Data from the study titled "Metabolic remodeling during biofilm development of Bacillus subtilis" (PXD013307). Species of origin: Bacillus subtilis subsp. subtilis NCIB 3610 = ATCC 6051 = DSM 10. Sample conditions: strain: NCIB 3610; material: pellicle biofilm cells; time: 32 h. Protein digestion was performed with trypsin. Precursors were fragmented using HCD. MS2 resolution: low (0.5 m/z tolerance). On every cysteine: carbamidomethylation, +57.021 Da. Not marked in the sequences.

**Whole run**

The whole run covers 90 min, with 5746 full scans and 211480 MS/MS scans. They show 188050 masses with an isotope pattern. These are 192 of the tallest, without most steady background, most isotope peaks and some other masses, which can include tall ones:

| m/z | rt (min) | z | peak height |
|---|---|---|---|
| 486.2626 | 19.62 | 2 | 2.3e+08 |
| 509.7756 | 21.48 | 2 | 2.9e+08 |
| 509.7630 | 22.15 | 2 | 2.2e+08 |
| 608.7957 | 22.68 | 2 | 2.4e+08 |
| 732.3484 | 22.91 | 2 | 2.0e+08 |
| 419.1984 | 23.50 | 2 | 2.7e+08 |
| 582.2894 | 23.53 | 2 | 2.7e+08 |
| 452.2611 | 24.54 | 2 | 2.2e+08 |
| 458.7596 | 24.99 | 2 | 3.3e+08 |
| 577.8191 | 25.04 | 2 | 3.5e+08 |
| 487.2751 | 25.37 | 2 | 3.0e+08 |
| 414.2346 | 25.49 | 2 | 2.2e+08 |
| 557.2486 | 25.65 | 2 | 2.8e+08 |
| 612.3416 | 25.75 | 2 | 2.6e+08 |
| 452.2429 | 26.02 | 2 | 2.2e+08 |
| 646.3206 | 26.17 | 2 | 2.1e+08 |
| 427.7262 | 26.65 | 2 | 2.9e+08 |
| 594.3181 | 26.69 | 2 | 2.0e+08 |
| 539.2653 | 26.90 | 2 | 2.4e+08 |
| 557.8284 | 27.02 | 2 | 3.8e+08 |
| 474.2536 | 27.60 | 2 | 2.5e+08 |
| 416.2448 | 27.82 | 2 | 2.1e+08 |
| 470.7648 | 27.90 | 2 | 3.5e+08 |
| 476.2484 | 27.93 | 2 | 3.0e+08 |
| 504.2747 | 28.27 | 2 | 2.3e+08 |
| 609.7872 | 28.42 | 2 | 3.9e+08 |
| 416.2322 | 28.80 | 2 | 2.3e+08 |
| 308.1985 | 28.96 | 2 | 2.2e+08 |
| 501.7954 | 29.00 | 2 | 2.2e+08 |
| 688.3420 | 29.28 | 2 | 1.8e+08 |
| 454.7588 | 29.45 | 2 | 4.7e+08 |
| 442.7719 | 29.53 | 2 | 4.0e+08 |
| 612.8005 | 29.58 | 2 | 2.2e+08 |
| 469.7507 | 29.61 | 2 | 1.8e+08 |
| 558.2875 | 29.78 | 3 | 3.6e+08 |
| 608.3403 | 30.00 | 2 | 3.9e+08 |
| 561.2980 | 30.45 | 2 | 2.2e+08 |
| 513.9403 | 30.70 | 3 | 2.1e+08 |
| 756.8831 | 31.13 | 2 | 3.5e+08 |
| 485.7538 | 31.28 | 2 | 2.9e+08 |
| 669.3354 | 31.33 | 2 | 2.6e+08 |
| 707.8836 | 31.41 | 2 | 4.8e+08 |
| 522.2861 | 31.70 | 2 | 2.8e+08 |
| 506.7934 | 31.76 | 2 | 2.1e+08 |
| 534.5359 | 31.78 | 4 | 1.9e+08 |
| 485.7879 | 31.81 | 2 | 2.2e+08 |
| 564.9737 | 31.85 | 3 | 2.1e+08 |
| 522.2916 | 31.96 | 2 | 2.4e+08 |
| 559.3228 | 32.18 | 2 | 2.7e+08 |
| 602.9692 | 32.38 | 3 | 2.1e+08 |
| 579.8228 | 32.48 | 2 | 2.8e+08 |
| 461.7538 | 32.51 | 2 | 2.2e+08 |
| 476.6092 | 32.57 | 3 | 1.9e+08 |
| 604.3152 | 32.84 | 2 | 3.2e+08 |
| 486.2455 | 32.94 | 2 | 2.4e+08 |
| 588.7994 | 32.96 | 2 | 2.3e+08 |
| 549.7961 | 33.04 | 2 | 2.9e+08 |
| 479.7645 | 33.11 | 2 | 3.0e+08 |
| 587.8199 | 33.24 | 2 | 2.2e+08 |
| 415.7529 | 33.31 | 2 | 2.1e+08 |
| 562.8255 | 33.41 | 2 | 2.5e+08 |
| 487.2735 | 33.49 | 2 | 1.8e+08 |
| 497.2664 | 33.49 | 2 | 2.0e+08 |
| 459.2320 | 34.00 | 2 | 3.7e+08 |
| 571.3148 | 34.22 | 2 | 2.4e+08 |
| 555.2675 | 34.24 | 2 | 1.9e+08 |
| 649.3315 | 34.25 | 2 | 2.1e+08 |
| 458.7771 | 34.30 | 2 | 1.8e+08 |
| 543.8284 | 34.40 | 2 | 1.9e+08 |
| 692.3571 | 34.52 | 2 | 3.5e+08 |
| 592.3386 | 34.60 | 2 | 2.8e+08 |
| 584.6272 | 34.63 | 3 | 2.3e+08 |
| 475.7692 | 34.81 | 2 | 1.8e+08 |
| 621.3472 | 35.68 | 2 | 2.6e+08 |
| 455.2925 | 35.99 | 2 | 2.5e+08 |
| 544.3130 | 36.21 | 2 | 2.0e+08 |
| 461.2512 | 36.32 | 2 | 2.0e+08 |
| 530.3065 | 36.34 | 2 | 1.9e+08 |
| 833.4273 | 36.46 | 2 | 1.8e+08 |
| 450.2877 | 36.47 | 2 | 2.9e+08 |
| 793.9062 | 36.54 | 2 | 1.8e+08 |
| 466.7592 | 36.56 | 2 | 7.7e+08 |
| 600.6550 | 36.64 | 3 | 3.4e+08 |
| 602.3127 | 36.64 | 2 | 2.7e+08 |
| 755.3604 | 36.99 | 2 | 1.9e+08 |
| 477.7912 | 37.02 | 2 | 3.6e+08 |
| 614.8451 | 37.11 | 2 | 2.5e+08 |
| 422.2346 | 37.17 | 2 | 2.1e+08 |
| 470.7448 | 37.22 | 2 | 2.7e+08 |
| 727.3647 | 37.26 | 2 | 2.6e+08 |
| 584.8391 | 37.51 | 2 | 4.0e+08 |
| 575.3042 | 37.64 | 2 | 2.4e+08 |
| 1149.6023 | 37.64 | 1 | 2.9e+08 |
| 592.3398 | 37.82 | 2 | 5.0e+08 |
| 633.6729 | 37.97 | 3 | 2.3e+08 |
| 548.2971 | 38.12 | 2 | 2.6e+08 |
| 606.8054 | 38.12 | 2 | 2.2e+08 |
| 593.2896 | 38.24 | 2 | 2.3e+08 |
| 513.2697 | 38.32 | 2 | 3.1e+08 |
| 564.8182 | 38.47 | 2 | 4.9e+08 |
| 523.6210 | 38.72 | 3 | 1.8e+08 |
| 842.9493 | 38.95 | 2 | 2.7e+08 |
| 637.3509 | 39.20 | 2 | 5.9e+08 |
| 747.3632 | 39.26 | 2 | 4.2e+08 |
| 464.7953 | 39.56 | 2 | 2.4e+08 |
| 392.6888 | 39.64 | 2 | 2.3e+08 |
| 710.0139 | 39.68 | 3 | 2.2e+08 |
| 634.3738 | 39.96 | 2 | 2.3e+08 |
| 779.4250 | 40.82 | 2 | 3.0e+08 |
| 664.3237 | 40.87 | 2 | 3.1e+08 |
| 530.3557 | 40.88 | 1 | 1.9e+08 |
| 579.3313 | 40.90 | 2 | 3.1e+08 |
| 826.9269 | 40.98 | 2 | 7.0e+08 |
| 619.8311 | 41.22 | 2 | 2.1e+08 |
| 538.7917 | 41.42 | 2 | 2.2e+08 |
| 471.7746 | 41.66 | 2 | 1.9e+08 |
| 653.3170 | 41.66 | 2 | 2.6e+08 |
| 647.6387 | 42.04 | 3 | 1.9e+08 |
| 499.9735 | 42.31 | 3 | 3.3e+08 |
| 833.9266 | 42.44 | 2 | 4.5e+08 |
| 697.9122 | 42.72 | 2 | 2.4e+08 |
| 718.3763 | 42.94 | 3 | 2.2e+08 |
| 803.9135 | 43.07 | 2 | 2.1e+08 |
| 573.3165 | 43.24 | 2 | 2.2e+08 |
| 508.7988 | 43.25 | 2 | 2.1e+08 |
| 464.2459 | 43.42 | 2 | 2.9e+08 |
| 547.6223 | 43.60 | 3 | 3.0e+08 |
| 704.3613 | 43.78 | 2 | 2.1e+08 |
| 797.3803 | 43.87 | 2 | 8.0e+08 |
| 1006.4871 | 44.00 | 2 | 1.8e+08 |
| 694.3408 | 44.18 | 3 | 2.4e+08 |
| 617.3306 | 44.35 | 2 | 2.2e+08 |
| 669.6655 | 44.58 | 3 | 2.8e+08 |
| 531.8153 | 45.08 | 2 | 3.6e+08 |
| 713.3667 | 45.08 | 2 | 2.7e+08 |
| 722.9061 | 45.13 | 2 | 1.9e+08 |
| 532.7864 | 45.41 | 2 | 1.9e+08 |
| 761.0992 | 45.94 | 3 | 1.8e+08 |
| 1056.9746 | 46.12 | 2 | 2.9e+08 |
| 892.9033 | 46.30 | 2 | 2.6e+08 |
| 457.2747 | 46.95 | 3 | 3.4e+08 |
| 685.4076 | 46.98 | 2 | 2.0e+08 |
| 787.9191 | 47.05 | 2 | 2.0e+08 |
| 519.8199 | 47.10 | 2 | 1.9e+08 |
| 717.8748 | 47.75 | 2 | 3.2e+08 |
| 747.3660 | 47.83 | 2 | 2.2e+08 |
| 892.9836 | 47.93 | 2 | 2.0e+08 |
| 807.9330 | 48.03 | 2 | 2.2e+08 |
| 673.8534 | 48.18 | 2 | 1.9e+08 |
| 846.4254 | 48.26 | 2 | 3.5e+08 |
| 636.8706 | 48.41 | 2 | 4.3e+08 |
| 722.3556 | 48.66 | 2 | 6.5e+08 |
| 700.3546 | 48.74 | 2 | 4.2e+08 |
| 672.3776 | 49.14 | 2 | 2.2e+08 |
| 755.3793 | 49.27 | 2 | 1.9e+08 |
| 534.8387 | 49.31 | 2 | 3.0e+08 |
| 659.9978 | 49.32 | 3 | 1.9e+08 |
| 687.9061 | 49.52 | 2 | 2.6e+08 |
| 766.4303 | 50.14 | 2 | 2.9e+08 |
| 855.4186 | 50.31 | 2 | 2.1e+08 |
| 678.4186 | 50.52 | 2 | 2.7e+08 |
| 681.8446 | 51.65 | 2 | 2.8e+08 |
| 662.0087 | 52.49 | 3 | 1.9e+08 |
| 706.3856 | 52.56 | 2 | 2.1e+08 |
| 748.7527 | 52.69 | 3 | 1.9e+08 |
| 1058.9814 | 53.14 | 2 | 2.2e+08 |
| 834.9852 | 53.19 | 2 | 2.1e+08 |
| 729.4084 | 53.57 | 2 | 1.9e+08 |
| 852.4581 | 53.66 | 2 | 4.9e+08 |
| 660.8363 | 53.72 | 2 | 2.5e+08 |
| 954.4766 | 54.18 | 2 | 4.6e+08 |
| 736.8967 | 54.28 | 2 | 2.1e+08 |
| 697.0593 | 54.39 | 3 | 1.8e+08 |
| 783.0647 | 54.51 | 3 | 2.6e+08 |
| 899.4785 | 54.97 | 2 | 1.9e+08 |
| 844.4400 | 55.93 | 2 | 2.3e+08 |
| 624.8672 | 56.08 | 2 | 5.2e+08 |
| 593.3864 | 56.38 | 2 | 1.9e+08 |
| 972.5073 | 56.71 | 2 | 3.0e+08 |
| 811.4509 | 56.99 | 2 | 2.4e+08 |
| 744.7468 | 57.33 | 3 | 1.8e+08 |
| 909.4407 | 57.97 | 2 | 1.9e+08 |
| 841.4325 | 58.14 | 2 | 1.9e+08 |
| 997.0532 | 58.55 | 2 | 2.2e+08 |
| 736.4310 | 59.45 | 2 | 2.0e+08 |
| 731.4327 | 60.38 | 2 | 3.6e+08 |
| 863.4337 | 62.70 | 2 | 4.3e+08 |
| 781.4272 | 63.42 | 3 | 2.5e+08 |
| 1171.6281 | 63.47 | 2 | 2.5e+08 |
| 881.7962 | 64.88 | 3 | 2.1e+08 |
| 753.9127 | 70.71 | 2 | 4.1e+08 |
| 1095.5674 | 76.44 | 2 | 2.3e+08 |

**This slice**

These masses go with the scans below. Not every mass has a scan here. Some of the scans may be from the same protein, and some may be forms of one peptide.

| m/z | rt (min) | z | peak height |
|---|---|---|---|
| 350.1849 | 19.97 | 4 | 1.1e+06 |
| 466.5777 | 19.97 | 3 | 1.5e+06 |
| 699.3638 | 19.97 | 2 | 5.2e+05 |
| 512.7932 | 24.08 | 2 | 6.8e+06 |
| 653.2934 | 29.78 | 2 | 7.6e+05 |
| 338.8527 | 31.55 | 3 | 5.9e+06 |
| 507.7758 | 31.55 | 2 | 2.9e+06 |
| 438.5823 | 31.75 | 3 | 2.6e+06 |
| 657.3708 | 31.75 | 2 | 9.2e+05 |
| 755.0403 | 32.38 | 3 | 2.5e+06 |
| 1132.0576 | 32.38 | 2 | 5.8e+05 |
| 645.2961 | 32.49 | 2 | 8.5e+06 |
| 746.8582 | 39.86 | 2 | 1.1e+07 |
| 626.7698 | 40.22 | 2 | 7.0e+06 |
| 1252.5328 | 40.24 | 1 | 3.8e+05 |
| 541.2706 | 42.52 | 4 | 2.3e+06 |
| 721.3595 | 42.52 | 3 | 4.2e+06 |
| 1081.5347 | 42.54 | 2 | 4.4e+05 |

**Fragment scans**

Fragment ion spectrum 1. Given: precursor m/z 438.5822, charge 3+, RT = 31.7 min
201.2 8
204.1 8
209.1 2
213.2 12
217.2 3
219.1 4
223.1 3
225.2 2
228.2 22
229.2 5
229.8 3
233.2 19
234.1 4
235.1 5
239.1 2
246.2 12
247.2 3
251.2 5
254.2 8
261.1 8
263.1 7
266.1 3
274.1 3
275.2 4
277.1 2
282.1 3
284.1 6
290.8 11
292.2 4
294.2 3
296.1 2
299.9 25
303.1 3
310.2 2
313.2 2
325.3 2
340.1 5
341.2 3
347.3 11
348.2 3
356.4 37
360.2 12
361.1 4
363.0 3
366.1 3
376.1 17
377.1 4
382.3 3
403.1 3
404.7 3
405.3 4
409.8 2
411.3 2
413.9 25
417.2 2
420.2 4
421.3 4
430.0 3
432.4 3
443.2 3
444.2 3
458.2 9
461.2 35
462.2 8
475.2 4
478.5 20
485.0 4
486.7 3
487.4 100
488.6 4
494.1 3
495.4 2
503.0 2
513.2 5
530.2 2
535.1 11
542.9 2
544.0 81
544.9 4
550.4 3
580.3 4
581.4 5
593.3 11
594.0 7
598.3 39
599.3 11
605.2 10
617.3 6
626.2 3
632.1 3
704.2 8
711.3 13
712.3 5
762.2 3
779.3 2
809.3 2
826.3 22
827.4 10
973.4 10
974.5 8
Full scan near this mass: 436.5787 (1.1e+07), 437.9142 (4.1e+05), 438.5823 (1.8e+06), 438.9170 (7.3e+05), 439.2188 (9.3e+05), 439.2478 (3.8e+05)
Call: GAVLFDIHTGKR
How sure: 0.99
Source protein: 6-carboxyhexanoate--CoA ligase (bioW, P53559)
Fragment ions:
* 303.1 = y2
* 347.3 = y6-H2O 2+
* 356.4 = y6 2+
* 360.2 = y3
* 361.1 = y3 M+1
* 413.9 = y7 2+
* 443.2 = y4-H2O
* 461.2 = y4
* 462.2 = y4 M+1
* 487.4 = y8 2+
* 544.0 = y9 2+
* 580.3 = y5-H2O
* 593.3 = y10 2+
* 598.3 = y5
* 599.3 = y5 M+1
* 711.3 = y6
* 712.3 = y6 M+1
* 826.3 = y7
* 827.4 = y7 M+1
* 973.4 = y8

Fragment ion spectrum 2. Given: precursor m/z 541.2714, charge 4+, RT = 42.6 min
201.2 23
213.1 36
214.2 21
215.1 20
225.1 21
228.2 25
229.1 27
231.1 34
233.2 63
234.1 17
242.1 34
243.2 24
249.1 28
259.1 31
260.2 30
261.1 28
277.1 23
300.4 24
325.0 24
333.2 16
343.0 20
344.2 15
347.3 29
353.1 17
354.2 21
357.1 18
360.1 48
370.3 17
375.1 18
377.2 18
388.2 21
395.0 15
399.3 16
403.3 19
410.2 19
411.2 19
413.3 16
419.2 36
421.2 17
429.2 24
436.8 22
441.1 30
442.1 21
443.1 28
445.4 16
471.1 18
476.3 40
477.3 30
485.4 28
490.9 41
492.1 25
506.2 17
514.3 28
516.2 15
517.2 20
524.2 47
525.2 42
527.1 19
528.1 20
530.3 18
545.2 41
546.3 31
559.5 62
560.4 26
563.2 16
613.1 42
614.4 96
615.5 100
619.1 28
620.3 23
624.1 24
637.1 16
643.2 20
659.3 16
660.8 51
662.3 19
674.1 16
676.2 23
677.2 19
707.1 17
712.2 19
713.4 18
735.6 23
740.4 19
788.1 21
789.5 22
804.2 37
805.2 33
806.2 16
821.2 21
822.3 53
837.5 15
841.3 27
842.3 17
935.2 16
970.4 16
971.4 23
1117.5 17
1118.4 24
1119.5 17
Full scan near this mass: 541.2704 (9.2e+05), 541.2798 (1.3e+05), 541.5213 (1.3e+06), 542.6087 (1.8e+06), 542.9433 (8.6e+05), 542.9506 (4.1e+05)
Call: GKPDFMQIQFEEVHESIK
How sure: 0.99
Source protein: 6-carboxyhexanoate--CoA ligase (bioW, P53559)
Fragment ions:
* 242.1 = y2-H2O
* 347.3 = y3
* 476.3 = y4
* 545.2 = b5
* 559.5 = y9 2+
* 613.1 = y5
* 659.3 = b6-NH3
* 676.2 = b6
* 712.2 = y6
* 804.2 = b7
* 841.3 = y7
* 842.3 = y7 M+1
* 970.4 = y8
* 1117.5 = y9

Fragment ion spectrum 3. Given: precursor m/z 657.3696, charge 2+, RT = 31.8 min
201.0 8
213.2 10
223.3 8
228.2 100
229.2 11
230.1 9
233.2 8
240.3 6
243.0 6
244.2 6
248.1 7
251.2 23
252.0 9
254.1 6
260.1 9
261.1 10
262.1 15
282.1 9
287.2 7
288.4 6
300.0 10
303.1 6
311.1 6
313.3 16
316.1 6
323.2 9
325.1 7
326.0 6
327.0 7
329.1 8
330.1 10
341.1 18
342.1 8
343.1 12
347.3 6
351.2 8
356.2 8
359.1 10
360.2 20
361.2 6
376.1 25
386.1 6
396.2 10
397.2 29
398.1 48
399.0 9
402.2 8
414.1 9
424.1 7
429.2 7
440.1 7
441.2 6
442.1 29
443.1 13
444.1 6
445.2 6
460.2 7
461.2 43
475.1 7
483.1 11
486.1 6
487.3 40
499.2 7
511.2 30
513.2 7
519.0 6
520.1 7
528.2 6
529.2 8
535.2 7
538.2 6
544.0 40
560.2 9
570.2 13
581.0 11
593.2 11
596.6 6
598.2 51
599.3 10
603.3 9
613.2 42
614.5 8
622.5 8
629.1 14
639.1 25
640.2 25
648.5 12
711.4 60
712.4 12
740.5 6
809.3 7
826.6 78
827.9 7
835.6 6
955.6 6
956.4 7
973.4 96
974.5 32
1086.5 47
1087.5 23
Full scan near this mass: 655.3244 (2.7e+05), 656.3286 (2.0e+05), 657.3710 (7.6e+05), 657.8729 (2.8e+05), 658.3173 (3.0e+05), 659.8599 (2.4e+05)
The same neutral mass as scan 1, at another charge and at about the same time. Recurring here: that scan's y4, y5, y6, y6 2+, y7, y8, y8 2+ and y9 2+.
Call: GAVLFDIHTGKR
How sure: 0.99
Source protein: 6-carboxyhexanoate--CoA ligase (bioW, P53559)
Fragment ions:
* 228.2 = b3
* 303.1 = y2
* 323.2 = b4-H2O
* 341.1 = b4
* 343.1 = y3-NH3
* 356.2 = y6 2+
* 360.2 = y3
* 361.2 = y3 M+1
* 460.2 = a5
* 461.2 = y4
* 487.3 = y8 2+
* 544.0 = y9 2+
* 598.2 = y5
* 599.3 = y5 M+1
* 603.3 = b6
* 629.1 = y11 2+
* 648.5 = p-H2O 2+
* 711.4 = y6
* 712.4 = y6 M+1
* 809.3 = y7-NH3
* 826.6 = y7
* 956.4 = y8-NH3
* 973.4 = y8
* 974.5 = y8 M+1
* 1086.5 = y9
* 1087.5 = y9 M+1

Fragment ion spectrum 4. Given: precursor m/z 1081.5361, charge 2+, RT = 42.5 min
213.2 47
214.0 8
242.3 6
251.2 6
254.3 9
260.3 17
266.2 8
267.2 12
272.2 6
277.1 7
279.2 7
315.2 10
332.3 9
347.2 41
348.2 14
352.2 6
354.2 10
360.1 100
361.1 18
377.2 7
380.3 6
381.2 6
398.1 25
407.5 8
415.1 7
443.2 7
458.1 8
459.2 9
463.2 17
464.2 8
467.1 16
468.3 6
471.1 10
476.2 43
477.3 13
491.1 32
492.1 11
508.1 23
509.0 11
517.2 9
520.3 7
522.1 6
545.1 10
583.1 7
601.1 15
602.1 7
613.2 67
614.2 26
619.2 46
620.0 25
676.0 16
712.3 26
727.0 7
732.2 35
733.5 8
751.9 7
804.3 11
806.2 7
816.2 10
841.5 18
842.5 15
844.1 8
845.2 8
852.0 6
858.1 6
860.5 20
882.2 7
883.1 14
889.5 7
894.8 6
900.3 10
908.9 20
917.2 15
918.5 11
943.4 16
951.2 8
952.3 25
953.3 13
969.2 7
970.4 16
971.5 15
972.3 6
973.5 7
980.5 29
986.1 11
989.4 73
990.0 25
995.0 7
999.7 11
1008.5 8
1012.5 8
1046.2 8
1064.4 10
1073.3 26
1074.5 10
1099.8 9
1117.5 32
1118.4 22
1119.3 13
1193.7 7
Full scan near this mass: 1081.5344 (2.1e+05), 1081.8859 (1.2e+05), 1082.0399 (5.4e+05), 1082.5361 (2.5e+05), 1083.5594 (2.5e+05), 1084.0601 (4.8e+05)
The same neutral mass as scan 2, at another charge and at about the same time. The peaks in common include scan 2's b7, y3, y4, y5, y6, y7, y8 and y9.
Call: GKPDFMQIQFEEVHESIK
How sure: 0.99
Source protein: 6-carboxyhexanoate--CoA ligase (bioW, P53559)
Fragment ions:
* 260.3 = y2
* 266.2 = b3-NH3
* 347.2 = y3
* 381.2 = b4-NH3
* 398.1 = b4
* 459.2 = y4-NH3
* 476.2 = y4
* 477.3 = y4 M+1
* 517.2 = a5
* 545.1 = b5
* 613.2 = y5
* 614.2 = y5 M+1
* 712.3 = y6
* 804.3 = b7
* 841.5 = y7
* 883.1 = y14 2+
* 889.5 = a8
* 900.3 = b8-NH3
* 970.4 = y8
* 989.4 = y16 2+
* 1117.5 = y9
* 1118.4 = y9 M+1

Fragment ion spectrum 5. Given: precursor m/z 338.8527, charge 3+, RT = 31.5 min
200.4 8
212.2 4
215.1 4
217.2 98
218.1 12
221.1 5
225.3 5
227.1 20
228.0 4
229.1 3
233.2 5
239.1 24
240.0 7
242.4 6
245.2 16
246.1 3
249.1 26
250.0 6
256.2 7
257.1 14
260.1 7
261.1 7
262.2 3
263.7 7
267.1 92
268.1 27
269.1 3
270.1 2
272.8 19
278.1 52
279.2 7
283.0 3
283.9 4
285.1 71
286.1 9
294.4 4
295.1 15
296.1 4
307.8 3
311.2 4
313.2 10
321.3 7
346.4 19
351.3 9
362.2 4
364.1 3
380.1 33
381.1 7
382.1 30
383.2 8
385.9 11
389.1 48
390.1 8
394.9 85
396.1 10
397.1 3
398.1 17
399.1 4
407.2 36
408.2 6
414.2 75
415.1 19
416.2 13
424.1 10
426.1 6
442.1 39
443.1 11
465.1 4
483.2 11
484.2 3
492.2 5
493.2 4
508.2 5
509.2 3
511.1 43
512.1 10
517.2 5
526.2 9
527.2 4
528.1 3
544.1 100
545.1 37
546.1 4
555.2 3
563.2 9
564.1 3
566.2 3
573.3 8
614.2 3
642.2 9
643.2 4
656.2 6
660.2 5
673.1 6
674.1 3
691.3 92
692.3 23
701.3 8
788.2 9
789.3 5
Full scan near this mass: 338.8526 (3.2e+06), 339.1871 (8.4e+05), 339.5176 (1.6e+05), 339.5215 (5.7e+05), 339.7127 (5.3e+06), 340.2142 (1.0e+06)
Call: LIPFHEMK
How sure: 0.95
Source protein: 6-carboxyhexanoate--CoA ligase (bioW, P53559)
Fragment ions:
* 227.1 = b2
* 272.8 = y4 2+
* 278.1 = y2
* 346.4 = y5 2+
* 394.9 = y6 2+
* 407.2 = y3
* 408.2 = y3 M+1
* 526.2 = y4-H2O
* 544.1 = y4
* 545.1 = y4 M+1
* 691.3 = y5
* 692.3 = y5 M+1
* 788.2 = y6
* 789.3 = y6 M+1

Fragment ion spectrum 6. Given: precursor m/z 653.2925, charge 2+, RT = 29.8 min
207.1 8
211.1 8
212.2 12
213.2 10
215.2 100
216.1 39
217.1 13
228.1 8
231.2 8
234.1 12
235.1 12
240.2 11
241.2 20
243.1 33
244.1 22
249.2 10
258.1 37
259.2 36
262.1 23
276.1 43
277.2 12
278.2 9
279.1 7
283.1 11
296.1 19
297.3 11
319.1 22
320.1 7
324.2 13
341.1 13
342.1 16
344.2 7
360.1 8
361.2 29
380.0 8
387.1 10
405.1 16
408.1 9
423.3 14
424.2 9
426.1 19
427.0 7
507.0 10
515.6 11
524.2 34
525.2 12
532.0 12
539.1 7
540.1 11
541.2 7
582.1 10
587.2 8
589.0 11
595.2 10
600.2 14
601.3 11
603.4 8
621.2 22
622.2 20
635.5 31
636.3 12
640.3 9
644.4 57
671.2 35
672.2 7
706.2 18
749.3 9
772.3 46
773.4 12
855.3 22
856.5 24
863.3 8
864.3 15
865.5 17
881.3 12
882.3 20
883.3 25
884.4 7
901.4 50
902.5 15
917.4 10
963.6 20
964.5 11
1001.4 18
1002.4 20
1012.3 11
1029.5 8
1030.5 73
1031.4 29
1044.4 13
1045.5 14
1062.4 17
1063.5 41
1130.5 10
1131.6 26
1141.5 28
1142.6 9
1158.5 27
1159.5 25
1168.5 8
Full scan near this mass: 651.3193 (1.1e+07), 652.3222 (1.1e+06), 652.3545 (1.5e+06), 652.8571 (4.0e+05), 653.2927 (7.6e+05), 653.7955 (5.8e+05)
Call: M[Oxidation]QEETFYSVR
How sure: 0.98
Source protein: 6-carboxyhexanoate--CoA ligase (bioW, P53559)
Fragment ions:
* 258.1 = b2-H2O
* 276.1 = b2
* 344.2 = y3-NH3
* 361.2 = y3
* 387.1 = b3-H2O
* 405.1 = b3
* 524.2 = y4
* 525.2 = y4 M+1
* 644.4 = p-H2O 2+
* 671.2 = y5
* 672.2 = y5 M+1
* 772.3 = y6
* 773.4 = y6 M+1
* 901.4 = y7
* 902.5 = y7 M+1
* 1030.5 = y8
* 1031.4 = y8 M+1
* 1141.5 = y9-NH3
* 1142.6 = y9-NH3 M+1
* 1158.5 = y9
* 1159.5 = y9 M+1

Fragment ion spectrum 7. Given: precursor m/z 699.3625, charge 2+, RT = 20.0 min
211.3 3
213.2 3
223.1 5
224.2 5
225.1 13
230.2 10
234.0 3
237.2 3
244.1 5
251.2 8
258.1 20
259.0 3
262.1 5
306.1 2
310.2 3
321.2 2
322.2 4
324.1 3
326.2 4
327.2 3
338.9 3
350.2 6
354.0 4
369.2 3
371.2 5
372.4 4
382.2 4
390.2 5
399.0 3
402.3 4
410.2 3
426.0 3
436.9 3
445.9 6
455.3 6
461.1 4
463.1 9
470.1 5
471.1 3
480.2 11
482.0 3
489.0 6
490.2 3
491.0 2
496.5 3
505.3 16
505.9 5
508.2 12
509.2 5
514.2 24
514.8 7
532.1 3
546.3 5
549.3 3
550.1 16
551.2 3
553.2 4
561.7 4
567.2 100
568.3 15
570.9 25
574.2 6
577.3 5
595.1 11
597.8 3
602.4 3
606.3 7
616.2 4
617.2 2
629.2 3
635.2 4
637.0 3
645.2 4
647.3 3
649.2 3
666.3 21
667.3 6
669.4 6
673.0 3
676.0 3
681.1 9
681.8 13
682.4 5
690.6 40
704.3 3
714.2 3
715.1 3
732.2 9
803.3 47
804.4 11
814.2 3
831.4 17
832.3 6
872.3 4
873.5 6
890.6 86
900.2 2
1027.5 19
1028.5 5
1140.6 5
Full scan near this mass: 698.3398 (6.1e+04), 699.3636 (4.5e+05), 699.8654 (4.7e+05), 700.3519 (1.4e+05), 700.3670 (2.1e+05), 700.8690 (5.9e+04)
Call: WALHSHVPAHSR
How sure: 0.99
Source protein: 6-carboxyhexanoate--CoA ligase (bioW, P53559)
Fragment ions:
* 230.2 = a2
* 244.1 = y2-H2O
* 258.1 = b2
* 262.1 = y2
* 371.2 = b3
* 470.1 = y4
* 480.2 = a4
* 505.3 = y9-H2O 2+
* 508.2 = b4
* 509.2 = b4 M+1
* 514.2 = y9 2+
* 550.1 = y5-NH3
* 551.2 = y5-NH3 M+1
* 567.2 = y5
* 568.3 = y5 M+1
* 570.9 = y10 2+
* 577.3 = b5-H2O
* 595.1 = b5
* 666.3 = y6
* 667.3 = y6 M+1
* 690.6 = p-H2O 2+
* 732.2 = b6
* 803.3 = y7
* 804.4 = y7 M+1
* 831.4 = b7
* 832.3 = b7 M+1
* 890.6 = y8
* 1027.5 = y9
* 1028.5 = y9 M+1
* 1140.6 = y10

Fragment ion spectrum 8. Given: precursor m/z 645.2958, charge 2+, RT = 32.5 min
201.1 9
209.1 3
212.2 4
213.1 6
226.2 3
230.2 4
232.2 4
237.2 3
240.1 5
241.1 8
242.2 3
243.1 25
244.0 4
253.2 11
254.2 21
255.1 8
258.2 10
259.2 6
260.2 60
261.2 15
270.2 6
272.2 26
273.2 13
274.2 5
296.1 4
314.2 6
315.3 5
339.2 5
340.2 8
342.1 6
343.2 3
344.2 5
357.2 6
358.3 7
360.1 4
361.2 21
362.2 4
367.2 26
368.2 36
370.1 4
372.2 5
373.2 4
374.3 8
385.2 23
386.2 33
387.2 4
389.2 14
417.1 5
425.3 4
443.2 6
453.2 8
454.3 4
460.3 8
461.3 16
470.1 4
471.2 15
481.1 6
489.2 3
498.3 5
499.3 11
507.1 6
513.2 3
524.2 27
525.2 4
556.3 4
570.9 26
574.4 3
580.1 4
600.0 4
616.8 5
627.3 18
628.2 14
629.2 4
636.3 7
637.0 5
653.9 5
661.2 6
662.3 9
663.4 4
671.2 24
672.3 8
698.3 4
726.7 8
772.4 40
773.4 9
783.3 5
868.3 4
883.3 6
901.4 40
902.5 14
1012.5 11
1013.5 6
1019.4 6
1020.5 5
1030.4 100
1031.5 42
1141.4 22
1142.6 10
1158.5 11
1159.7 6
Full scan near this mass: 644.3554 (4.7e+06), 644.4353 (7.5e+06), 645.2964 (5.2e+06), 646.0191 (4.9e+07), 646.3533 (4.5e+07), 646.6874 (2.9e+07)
Compared with scan 6, this peptide measures about 15.99 Da lighter. The peaks in common include scan 6's y3, y4, y5, y6, y7, y8 and y9. Moved by the same mass: that scan's b2 to 260.2, b3 to 389.2.
Call: MQEETFYSVR
How sure: 0.99
Source protein: 6-carboxyhexanoate--CoA ligase (bioW, P53559)
Fragment ions:
* 243.1 = b2-NH3
* 260.2 = b2
* 274.2 = y2
* 344.2 = y3-NH3
* 361.2 = y3
* 362.2 = y3 M+1
* 372.2 = b3-NH3
* 389.2 = b3
* 524.2 = y4
* 525.2 = y4 M+1
* 570.9 = y9-H2O 2+
* 671.2 = y5
* 672.3 = y5 M+1
* 772.4 = y6
* 773.4 = y6 M+1
* 883.3 = y7-H2O
* 901.4 = y7
* 902.5 = y7 M+1
* 1012.5 = y8-H2O
* 1013.5 = y8-H2O M+1
* 1030.4 = y8
* 1031.5 = y8 M+1
* 1141.4 = y9-NH3
* 1142.6 = y9-NH3 M+1
* 1158.5 = y9
* 1159.7 = y9 M+1

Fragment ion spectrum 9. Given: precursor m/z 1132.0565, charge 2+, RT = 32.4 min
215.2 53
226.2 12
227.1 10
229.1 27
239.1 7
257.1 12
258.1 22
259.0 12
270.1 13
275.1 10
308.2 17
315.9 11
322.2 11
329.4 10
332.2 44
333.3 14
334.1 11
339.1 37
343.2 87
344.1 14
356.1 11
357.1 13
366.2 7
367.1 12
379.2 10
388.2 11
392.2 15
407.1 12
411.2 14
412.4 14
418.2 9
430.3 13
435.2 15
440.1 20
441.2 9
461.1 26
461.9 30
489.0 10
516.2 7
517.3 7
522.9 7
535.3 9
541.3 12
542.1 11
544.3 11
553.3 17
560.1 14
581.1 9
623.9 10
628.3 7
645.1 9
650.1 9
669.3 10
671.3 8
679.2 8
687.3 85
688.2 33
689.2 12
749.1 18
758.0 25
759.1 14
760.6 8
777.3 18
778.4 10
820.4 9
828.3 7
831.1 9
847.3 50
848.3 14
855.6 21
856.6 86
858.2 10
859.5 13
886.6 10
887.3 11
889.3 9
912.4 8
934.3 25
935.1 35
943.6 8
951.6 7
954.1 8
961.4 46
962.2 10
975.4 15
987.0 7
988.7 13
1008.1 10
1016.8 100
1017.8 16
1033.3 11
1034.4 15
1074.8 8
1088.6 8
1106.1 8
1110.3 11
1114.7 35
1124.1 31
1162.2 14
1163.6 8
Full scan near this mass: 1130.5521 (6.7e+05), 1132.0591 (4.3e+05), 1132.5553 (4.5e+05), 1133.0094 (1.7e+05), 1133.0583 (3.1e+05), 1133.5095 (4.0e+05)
Call: TIQPLPVHTNEVSCPEEGQK
How sure: 0.99
Source protein: 6-carboxyhexanoate--CoA ligase (bioW, P53559)
Fragment ions:
* 215.2 = b2
* 257.1 = y2-H2O
* 258.1 = y2-NH3
* 275.1 = y2
* 332.2 = y3
* 343.2 = b3
* 440.1 = b4
* 461.1 = y4
* 535.3 = b5-H2O
* 553.3 = b5
* 669.3 = y6-H2O
* 687.3 = y6
* 688.2 = y6 M+1
* 758.0 = y13 2+
* 847.3 = y7
* 848.3 = y7 M+1
* 886.6 = b8
* 912.4 = y16 2+
* 934.3 = y8
* 961.4 = y17 2+
* 1033.3 = y9

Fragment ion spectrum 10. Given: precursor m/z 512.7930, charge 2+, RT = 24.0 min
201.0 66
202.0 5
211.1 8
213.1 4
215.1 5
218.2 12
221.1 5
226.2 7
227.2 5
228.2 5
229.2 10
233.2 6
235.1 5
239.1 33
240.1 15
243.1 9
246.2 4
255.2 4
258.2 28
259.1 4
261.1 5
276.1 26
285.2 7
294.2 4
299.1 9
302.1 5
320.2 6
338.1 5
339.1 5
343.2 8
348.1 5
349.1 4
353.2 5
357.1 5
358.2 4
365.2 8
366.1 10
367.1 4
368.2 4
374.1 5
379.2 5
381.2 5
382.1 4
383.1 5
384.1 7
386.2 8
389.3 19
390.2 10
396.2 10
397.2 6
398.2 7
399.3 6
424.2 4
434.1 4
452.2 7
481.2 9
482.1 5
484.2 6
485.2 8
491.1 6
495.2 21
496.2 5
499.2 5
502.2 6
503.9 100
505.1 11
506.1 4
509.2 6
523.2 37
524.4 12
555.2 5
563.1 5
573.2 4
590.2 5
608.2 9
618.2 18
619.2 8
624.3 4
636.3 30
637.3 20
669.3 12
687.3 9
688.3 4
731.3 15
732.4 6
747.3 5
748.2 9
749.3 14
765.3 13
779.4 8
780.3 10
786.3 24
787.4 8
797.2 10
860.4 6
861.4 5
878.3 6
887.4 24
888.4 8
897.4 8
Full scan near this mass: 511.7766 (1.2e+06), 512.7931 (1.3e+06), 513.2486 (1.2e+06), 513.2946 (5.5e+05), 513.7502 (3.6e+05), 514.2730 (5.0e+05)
Call: HTVNALLEK
How sure: 0.99
Source protein: 6-carboxyhexanoate--CoA ligase (bioW, P53559)
Fragment ions:
* 211.1 = a2
* 221.1 = b2-H2O
* 239.1 = b2
* 276.1 = y2
* 320.2 = b3-H2O
* 338.1 = b3
* 389.3 = y3
* 434.1 = b4-H2O
* 452.2 = b4
* 495.2 = a5
* 502.2 = y4
* 503.9 = p-H2O 2+
* 523.2 = b5
* 618.2 = b6-H2O
* 636.3 = b6
* 669.3 = y6-H2O
* 687.3 = y6
* 688.3 = y6 M+1
* 731.3 = b7-H2O
* 749.3 = b7
* 786.3 = y7
* 787.4 = y7 M+1
* 860.4 = b8-H2O
* 878.3 = b8
* 887.4 = y8
* 888.4 = y8 M+1

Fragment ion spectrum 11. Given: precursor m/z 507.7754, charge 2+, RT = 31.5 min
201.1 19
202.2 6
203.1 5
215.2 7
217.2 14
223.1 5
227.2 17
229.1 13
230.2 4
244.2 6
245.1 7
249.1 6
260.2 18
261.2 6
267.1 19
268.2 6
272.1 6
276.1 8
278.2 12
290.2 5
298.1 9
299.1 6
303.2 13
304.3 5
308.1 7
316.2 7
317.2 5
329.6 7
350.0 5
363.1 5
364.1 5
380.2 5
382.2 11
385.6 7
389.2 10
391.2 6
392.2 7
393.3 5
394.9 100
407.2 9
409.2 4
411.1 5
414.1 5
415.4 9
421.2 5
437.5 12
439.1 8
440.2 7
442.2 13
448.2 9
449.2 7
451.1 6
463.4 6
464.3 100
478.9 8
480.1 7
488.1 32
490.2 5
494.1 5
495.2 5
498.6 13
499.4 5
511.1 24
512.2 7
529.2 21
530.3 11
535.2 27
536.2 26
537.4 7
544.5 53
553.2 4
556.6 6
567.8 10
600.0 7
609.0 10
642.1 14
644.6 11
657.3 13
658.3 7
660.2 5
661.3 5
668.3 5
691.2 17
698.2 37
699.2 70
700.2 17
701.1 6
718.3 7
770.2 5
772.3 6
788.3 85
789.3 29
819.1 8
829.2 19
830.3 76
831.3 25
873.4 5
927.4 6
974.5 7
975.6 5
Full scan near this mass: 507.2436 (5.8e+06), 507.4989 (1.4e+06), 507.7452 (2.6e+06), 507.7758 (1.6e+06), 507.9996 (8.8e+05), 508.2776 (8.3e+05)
The same neutral mass as scan 5, in a different charge state and at about the same time. Shared peaks include scan 5's b2, y2, y3, y4, y5, y6 and y6 2+.
Call: LIPFHEMK
How sure: 0.99
Source protein: 6-carboxyhexanoate--CoA ligase (bioW, P53559)
Fragment ions:
* 227.2 = b2
* 260.2 = y2-H2O
* 278.2 = y2
* 389.2 = y3-H2O
* 394.9 = y6 2+
* 407.2 = y3
* 498.6 = p-H2O 2+
* 544.5 = y4
* 691.2 = y5
* 788.3 = y6
* 789.3 = y6 M+1

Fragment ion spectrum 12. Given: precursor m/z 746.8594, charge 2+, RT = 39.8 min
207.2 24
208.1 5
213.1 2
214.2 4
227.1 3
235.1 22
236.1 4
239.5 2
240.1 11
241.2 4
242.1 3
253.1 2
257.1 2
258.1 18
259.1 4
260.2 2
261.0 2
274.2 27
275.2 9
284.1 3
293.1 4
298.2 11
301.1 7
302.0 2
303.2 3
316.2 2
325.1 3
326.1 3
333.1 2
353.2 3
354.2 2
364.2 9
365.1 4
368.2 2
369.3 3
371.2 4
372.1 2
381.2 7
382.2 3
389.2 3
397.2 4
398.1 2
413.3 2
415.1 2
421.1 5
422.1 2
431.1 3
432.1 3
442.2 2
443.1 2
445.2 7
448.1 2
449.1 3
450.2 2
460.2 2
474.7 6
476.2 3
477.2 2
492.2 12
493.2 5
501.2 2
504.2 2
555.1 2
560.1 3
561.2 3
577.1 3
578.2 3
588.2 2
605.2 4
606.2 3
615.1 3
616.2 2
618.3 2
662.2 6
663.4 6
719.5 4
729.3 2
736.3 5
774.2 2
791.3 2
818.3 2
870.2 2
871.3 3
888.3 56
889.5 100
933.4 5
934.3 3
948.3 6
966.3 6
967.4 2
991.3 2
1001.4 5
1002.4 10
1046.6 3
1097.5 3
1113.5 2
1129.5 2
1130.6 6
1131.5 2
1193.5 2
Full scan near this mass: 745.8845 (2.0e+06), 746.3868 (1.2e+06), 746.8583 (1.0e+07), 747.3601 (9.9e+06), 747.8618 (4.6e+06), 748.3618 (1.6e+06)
Call: AYEQIPEWSDVR
How sure: 0.99
Source protein: 6-carboxyhexanoate--CoA ligase (bioW, P53559)
Fragment ions:
* 207.2 = a2
* 235.1 = b2
* 257.1 = y2-NH3
* 274.2 = y2
* 364.2 = b3
* 371.2 = y3-H2O
* 389.2 = y3
* 476.2 = y4
* 492.2 = b4
* 493.2 = b4 M+1
* 605.2 = b5
* 662.2 = y5
* 791.3 = y6
* 888.3 = y7
* 1001.4 = y8

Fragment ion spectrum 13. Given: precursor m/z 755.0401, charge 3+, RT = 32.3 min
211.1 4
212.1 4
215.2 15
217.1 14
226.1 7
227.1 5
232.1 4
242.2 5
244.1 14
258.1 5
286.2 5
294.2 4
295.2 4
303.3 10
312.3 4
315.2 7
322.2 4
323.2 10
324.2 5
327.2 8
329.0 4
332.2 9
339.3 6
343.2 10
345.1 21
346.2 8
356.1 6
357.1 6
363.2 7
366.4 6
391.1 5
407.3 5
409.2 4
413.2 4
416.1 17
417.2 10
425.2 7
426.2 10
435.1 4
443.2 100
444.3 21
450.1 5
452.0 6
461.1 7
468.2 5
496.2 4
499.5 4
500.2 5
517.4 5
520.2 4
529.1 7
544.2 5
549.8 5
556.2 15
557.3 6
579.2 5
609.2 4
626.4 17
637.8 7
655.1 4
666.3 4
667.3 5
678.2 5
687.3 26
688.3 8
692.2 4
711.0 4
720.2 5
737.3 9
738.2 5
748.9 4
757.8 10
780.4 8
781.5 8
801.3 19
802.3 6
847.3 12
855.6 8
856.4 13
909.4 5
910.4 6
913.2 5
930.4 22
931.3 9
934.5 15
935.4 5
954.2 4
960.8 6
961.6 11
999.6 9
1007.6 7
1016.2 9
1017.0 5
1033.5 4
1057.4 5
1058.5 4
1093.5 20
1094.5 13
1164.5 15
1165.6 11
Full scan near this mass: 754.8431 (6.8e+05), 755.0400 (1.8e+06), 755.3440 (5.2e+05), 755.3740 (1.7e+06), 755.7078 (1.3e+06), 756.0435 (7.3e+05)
Same neutral mass as scan 9, at another charge and at about the same time. Shared peaks include scan 9's b3, y3, y4, y6, y7, y8, y9 and y13 2+.
Call: TIQPLPVHTNEVSCPEEGQK
How sure: 0.99
Source protein: 6-carboxyhexanoate--CoA ligase (bioW, P53559)
Fragment ions:
* 215.2 = b2
* 332.2 = y3
* 343.2 = b3
* 443.2 = y4-H2O
* 444.3 = y4-H2O M+1
* 461.1 = y4
* 687.3 = y6
* 688.3 = y6 M+1
* 757.8 = y13 2+
* 847.3 = y7
* 856.4 = y15 2+
* 934.5 = y8
* 935.4 = y8 M+1
* 1033.5 = y9

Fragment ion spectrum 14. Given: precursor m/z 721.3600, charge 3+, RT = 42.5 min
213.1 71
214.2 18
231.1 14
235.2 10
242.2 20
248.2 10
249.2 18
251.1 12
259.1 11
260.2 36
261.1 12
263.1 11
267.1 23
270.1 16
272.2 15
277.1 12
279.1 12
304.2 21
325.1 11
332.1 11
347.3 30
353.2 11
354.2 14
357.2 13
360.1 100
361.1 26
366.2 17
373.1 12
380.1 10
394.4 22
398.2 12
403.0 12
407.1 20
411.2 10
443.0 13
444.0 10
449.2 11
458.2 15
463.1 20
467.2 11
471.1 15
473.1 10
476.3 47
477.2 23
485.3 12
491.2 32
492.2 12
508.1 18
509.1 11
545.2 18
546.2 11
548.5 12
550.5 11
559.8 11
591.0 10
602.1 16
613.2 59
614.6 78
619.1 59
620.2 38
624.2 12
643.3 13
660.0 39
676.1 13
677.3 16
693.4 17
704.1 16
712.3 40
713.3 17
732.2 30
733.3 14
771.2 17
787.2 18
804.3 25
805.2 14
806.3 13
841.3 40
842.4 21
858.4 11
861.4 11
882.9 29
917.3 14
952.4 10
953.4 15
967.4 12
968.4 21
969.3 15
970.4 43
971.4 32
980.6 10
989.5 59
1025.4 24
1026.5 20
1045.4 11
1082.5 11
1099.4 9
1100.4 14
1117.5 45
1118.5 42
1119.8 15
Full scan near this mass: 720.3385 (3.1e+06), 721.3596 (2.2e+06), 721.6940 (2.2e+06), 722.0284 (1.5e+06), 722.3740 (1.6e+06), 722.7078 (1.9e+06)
Same neutral mass as scan 4, in a different charge state and at about the same time. The peaks in common include scan 4's y4, y5, y6, y7, y8, y9, y14 2+ and y16 2+.
Call: GKPDFMQIQFEEVHESIK
How sure: 0.99
Source protein: 6-carboxyhexanoate--CoA ligase (bioW, P53559)
Fragment ions:
* 260.2 = y2
* 347.3 = y3
* 380.1 = b4-H2O
* 458.2 = y4-H2O
* 476.3 = y4
* 545.2 = b5
* 613.2 = y5
* 660.0 = y16 3+
* 676.1 = b6
* 712.3 = y6
* 713.3 = y6 M+1
* 787.2 = b7-NH3
* 804.3 = b7
* 805.2 = b7 M+1
* 841.3 = y7
* 842.4 = y7 M+1
* 882.9 = y14 2+
* 917.3 = b8
* 952.4 = y8-H2O or b16 2+
* 970.4 = y8
* 971.4 = y8 M+1
* 989.5 = y16 2+
* 1045.4 = b9
* 1117.5 = y9

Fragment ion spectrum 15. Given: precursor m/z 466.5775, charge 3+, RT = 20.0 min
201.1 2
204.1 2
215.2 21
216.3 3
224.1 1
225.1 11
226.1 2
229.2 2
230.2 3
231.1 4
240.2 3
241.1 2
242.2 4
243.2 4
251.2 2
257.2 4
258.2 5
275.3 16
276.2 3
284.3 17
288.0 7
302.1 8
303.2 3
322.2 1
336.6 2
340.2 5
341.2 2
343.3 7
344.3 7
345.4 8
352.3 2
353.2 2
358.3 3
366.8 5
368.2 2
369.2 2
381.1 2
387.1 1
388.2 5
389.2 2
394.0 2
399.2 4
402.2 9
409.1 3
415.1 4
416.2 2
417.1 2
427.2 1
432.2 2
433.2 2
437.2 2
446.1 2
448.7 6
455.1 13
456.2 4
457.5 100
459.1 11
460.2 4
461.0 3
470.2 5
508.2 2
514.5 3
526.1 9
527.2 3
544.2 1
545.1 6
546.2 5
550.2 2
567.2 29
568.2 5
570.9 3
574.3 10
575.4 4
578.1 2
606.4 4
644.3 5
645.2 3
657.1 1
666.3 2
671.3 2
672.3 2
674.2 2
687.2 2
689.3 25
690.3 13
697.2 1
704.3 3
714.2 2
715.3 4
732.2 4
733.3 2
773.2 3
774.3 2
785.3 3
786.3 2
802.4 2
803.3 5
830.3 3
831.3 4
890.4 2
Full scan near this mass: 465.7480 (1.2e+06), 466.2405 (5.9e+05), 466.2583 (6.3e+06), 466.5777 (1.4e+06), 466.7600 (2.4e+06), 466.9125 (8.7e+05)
Same neutral mass as scan 7, in a different charge state and at about the same time. The peaks in common include scan 7's b2, b7, y4, y5, y7 and y8.
Call: WALHSHVPAHSR
How sure: 0.99
Source protein: 6-carboxyhexanoate--CoA ligase (bioW, P53559)
Fragment ions:
* 258.2 = b2
* 284.3 = y5 2+
* 399.2 = y3
* 402.2 = y7 2+
* 470.2 = y4
* 567.2 = y5
* 568.2 = y5 M+1
* 803.3 = y7
* 831.3 = b7
* 890.4 = y8

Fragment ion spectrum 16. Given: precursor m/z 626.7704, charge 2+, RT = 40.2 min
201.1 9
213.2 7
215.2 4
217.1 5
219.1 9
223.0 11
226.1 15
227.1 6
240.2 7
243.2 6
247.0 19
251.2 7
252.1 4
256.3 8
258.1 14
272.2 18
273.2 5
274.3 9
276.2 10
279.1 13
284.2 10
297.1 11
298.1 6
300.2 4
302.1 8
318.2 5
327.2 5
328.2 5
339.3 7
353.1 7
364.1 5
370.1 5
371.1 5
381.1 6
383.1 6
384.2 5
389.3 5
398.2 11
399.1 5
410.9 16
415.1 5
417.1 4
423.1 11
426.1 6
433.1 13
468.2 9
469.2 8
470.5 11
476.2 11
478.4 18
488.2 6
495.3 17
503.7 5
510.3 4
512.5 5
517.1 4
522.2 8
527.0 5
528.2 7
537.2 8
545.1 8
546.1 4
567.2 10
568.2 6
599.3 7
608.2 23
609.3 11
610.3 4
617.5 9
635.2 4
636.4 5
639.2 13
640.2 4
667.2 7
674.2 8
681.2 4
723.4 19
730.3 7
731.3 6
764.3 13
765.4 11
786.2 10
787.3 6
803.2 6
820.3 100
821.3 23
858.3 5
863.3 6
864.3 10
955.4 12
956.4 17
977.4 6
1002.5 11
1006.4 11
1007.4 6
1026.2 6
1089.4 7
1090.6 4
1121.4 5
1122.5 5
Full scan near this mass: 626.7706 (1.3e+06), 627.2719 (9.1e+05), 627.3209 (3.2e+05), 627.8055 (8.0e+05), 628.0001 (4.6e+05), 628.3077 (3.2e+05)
Call: MDWPDANFEK
How sure: 0.99
Source protein: 6-carboxyhexanoate--CoA ligase (bioW, P53559)
Fragment ions:
* 219.1 = a2
* 247.0 = b2
* 258.1 = y2-H2O
* 276.2 = y2
* 410.9 = y7 2+
* 415.1 = b3-H2O
* 423.1 = y3
* 433.1 = b3
* 537.2 = y4
* 608.2 = y5
* 609.3 = y5 M+1
* 723.4 = y6
* 820.3 = y7
* 821.3 = y7 M+1
* 977.4 = b8
* 1006.4 = y8
* 1007.4 = y8 M+1
* 1089.4 = b9-NH3
* 1090.6 = b9-NH3 M+1
* 1121.4 = y9

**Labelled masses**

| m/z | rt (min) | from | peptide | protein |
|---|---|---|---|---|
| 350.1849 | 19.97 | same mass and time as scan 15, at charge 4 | WALHSHVPAHSR | bioW |
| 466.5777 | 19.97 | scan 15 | WALHSHVPAHSR | bioW |
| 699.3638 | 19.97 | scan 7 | WALHSHVPAHSR | bioW |
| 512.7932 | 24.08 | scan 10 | HTVNALLEK | bioW |
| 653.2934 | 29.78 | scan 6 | M[Oxidation]QEETFYSVR | bioW |
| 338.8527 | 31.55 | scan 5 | LIPFHEMK | bioW |
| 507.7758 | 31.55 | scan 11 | LIPFHEMK | bioW |
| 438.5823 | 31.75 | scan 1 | GAVLFDIHTGKR | bioW |
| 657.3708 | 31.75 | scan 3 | GAVLFDIHTGKR | bioW |
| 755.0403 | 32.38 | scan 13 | TIQPLPVHTNEVSCPEEGQK | bioW |
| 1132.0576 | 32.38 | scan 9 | TIQPLPVHTNEVSCPEEGQK | bioW |
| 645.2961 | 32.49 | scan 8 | MQEETFYSVR | bioW |
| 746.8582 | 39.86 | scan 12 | AYEQIPEWSDVR | bioW |
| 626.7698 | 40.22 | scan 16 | MDWPDANFEK | bioW |
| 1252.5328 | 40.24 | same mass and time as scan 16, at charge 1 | MDWPDANFEK | bioW |
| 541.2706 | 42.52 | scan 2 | GKPDFMQIQFEEVHESIK | bioW |
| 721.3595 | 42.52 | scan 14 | GKPDFMQIQFEEVHESIK | bioW |
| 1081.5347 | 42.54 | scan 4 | GKPDFMQIQFEEVHESIK | bioW |

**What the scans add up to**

- Scans 1, 2, 3, 4, 5, 6, 7, 8, 9, 10, 11, 12, 13, 14, 15 and 16: 9 peptides of 6-carboxyhexanoate--CoA ligase (bioW, P53559). These scans cover residues 2-11, 33-49, 56-93, 112-135 and 149-170 of its 259 residues.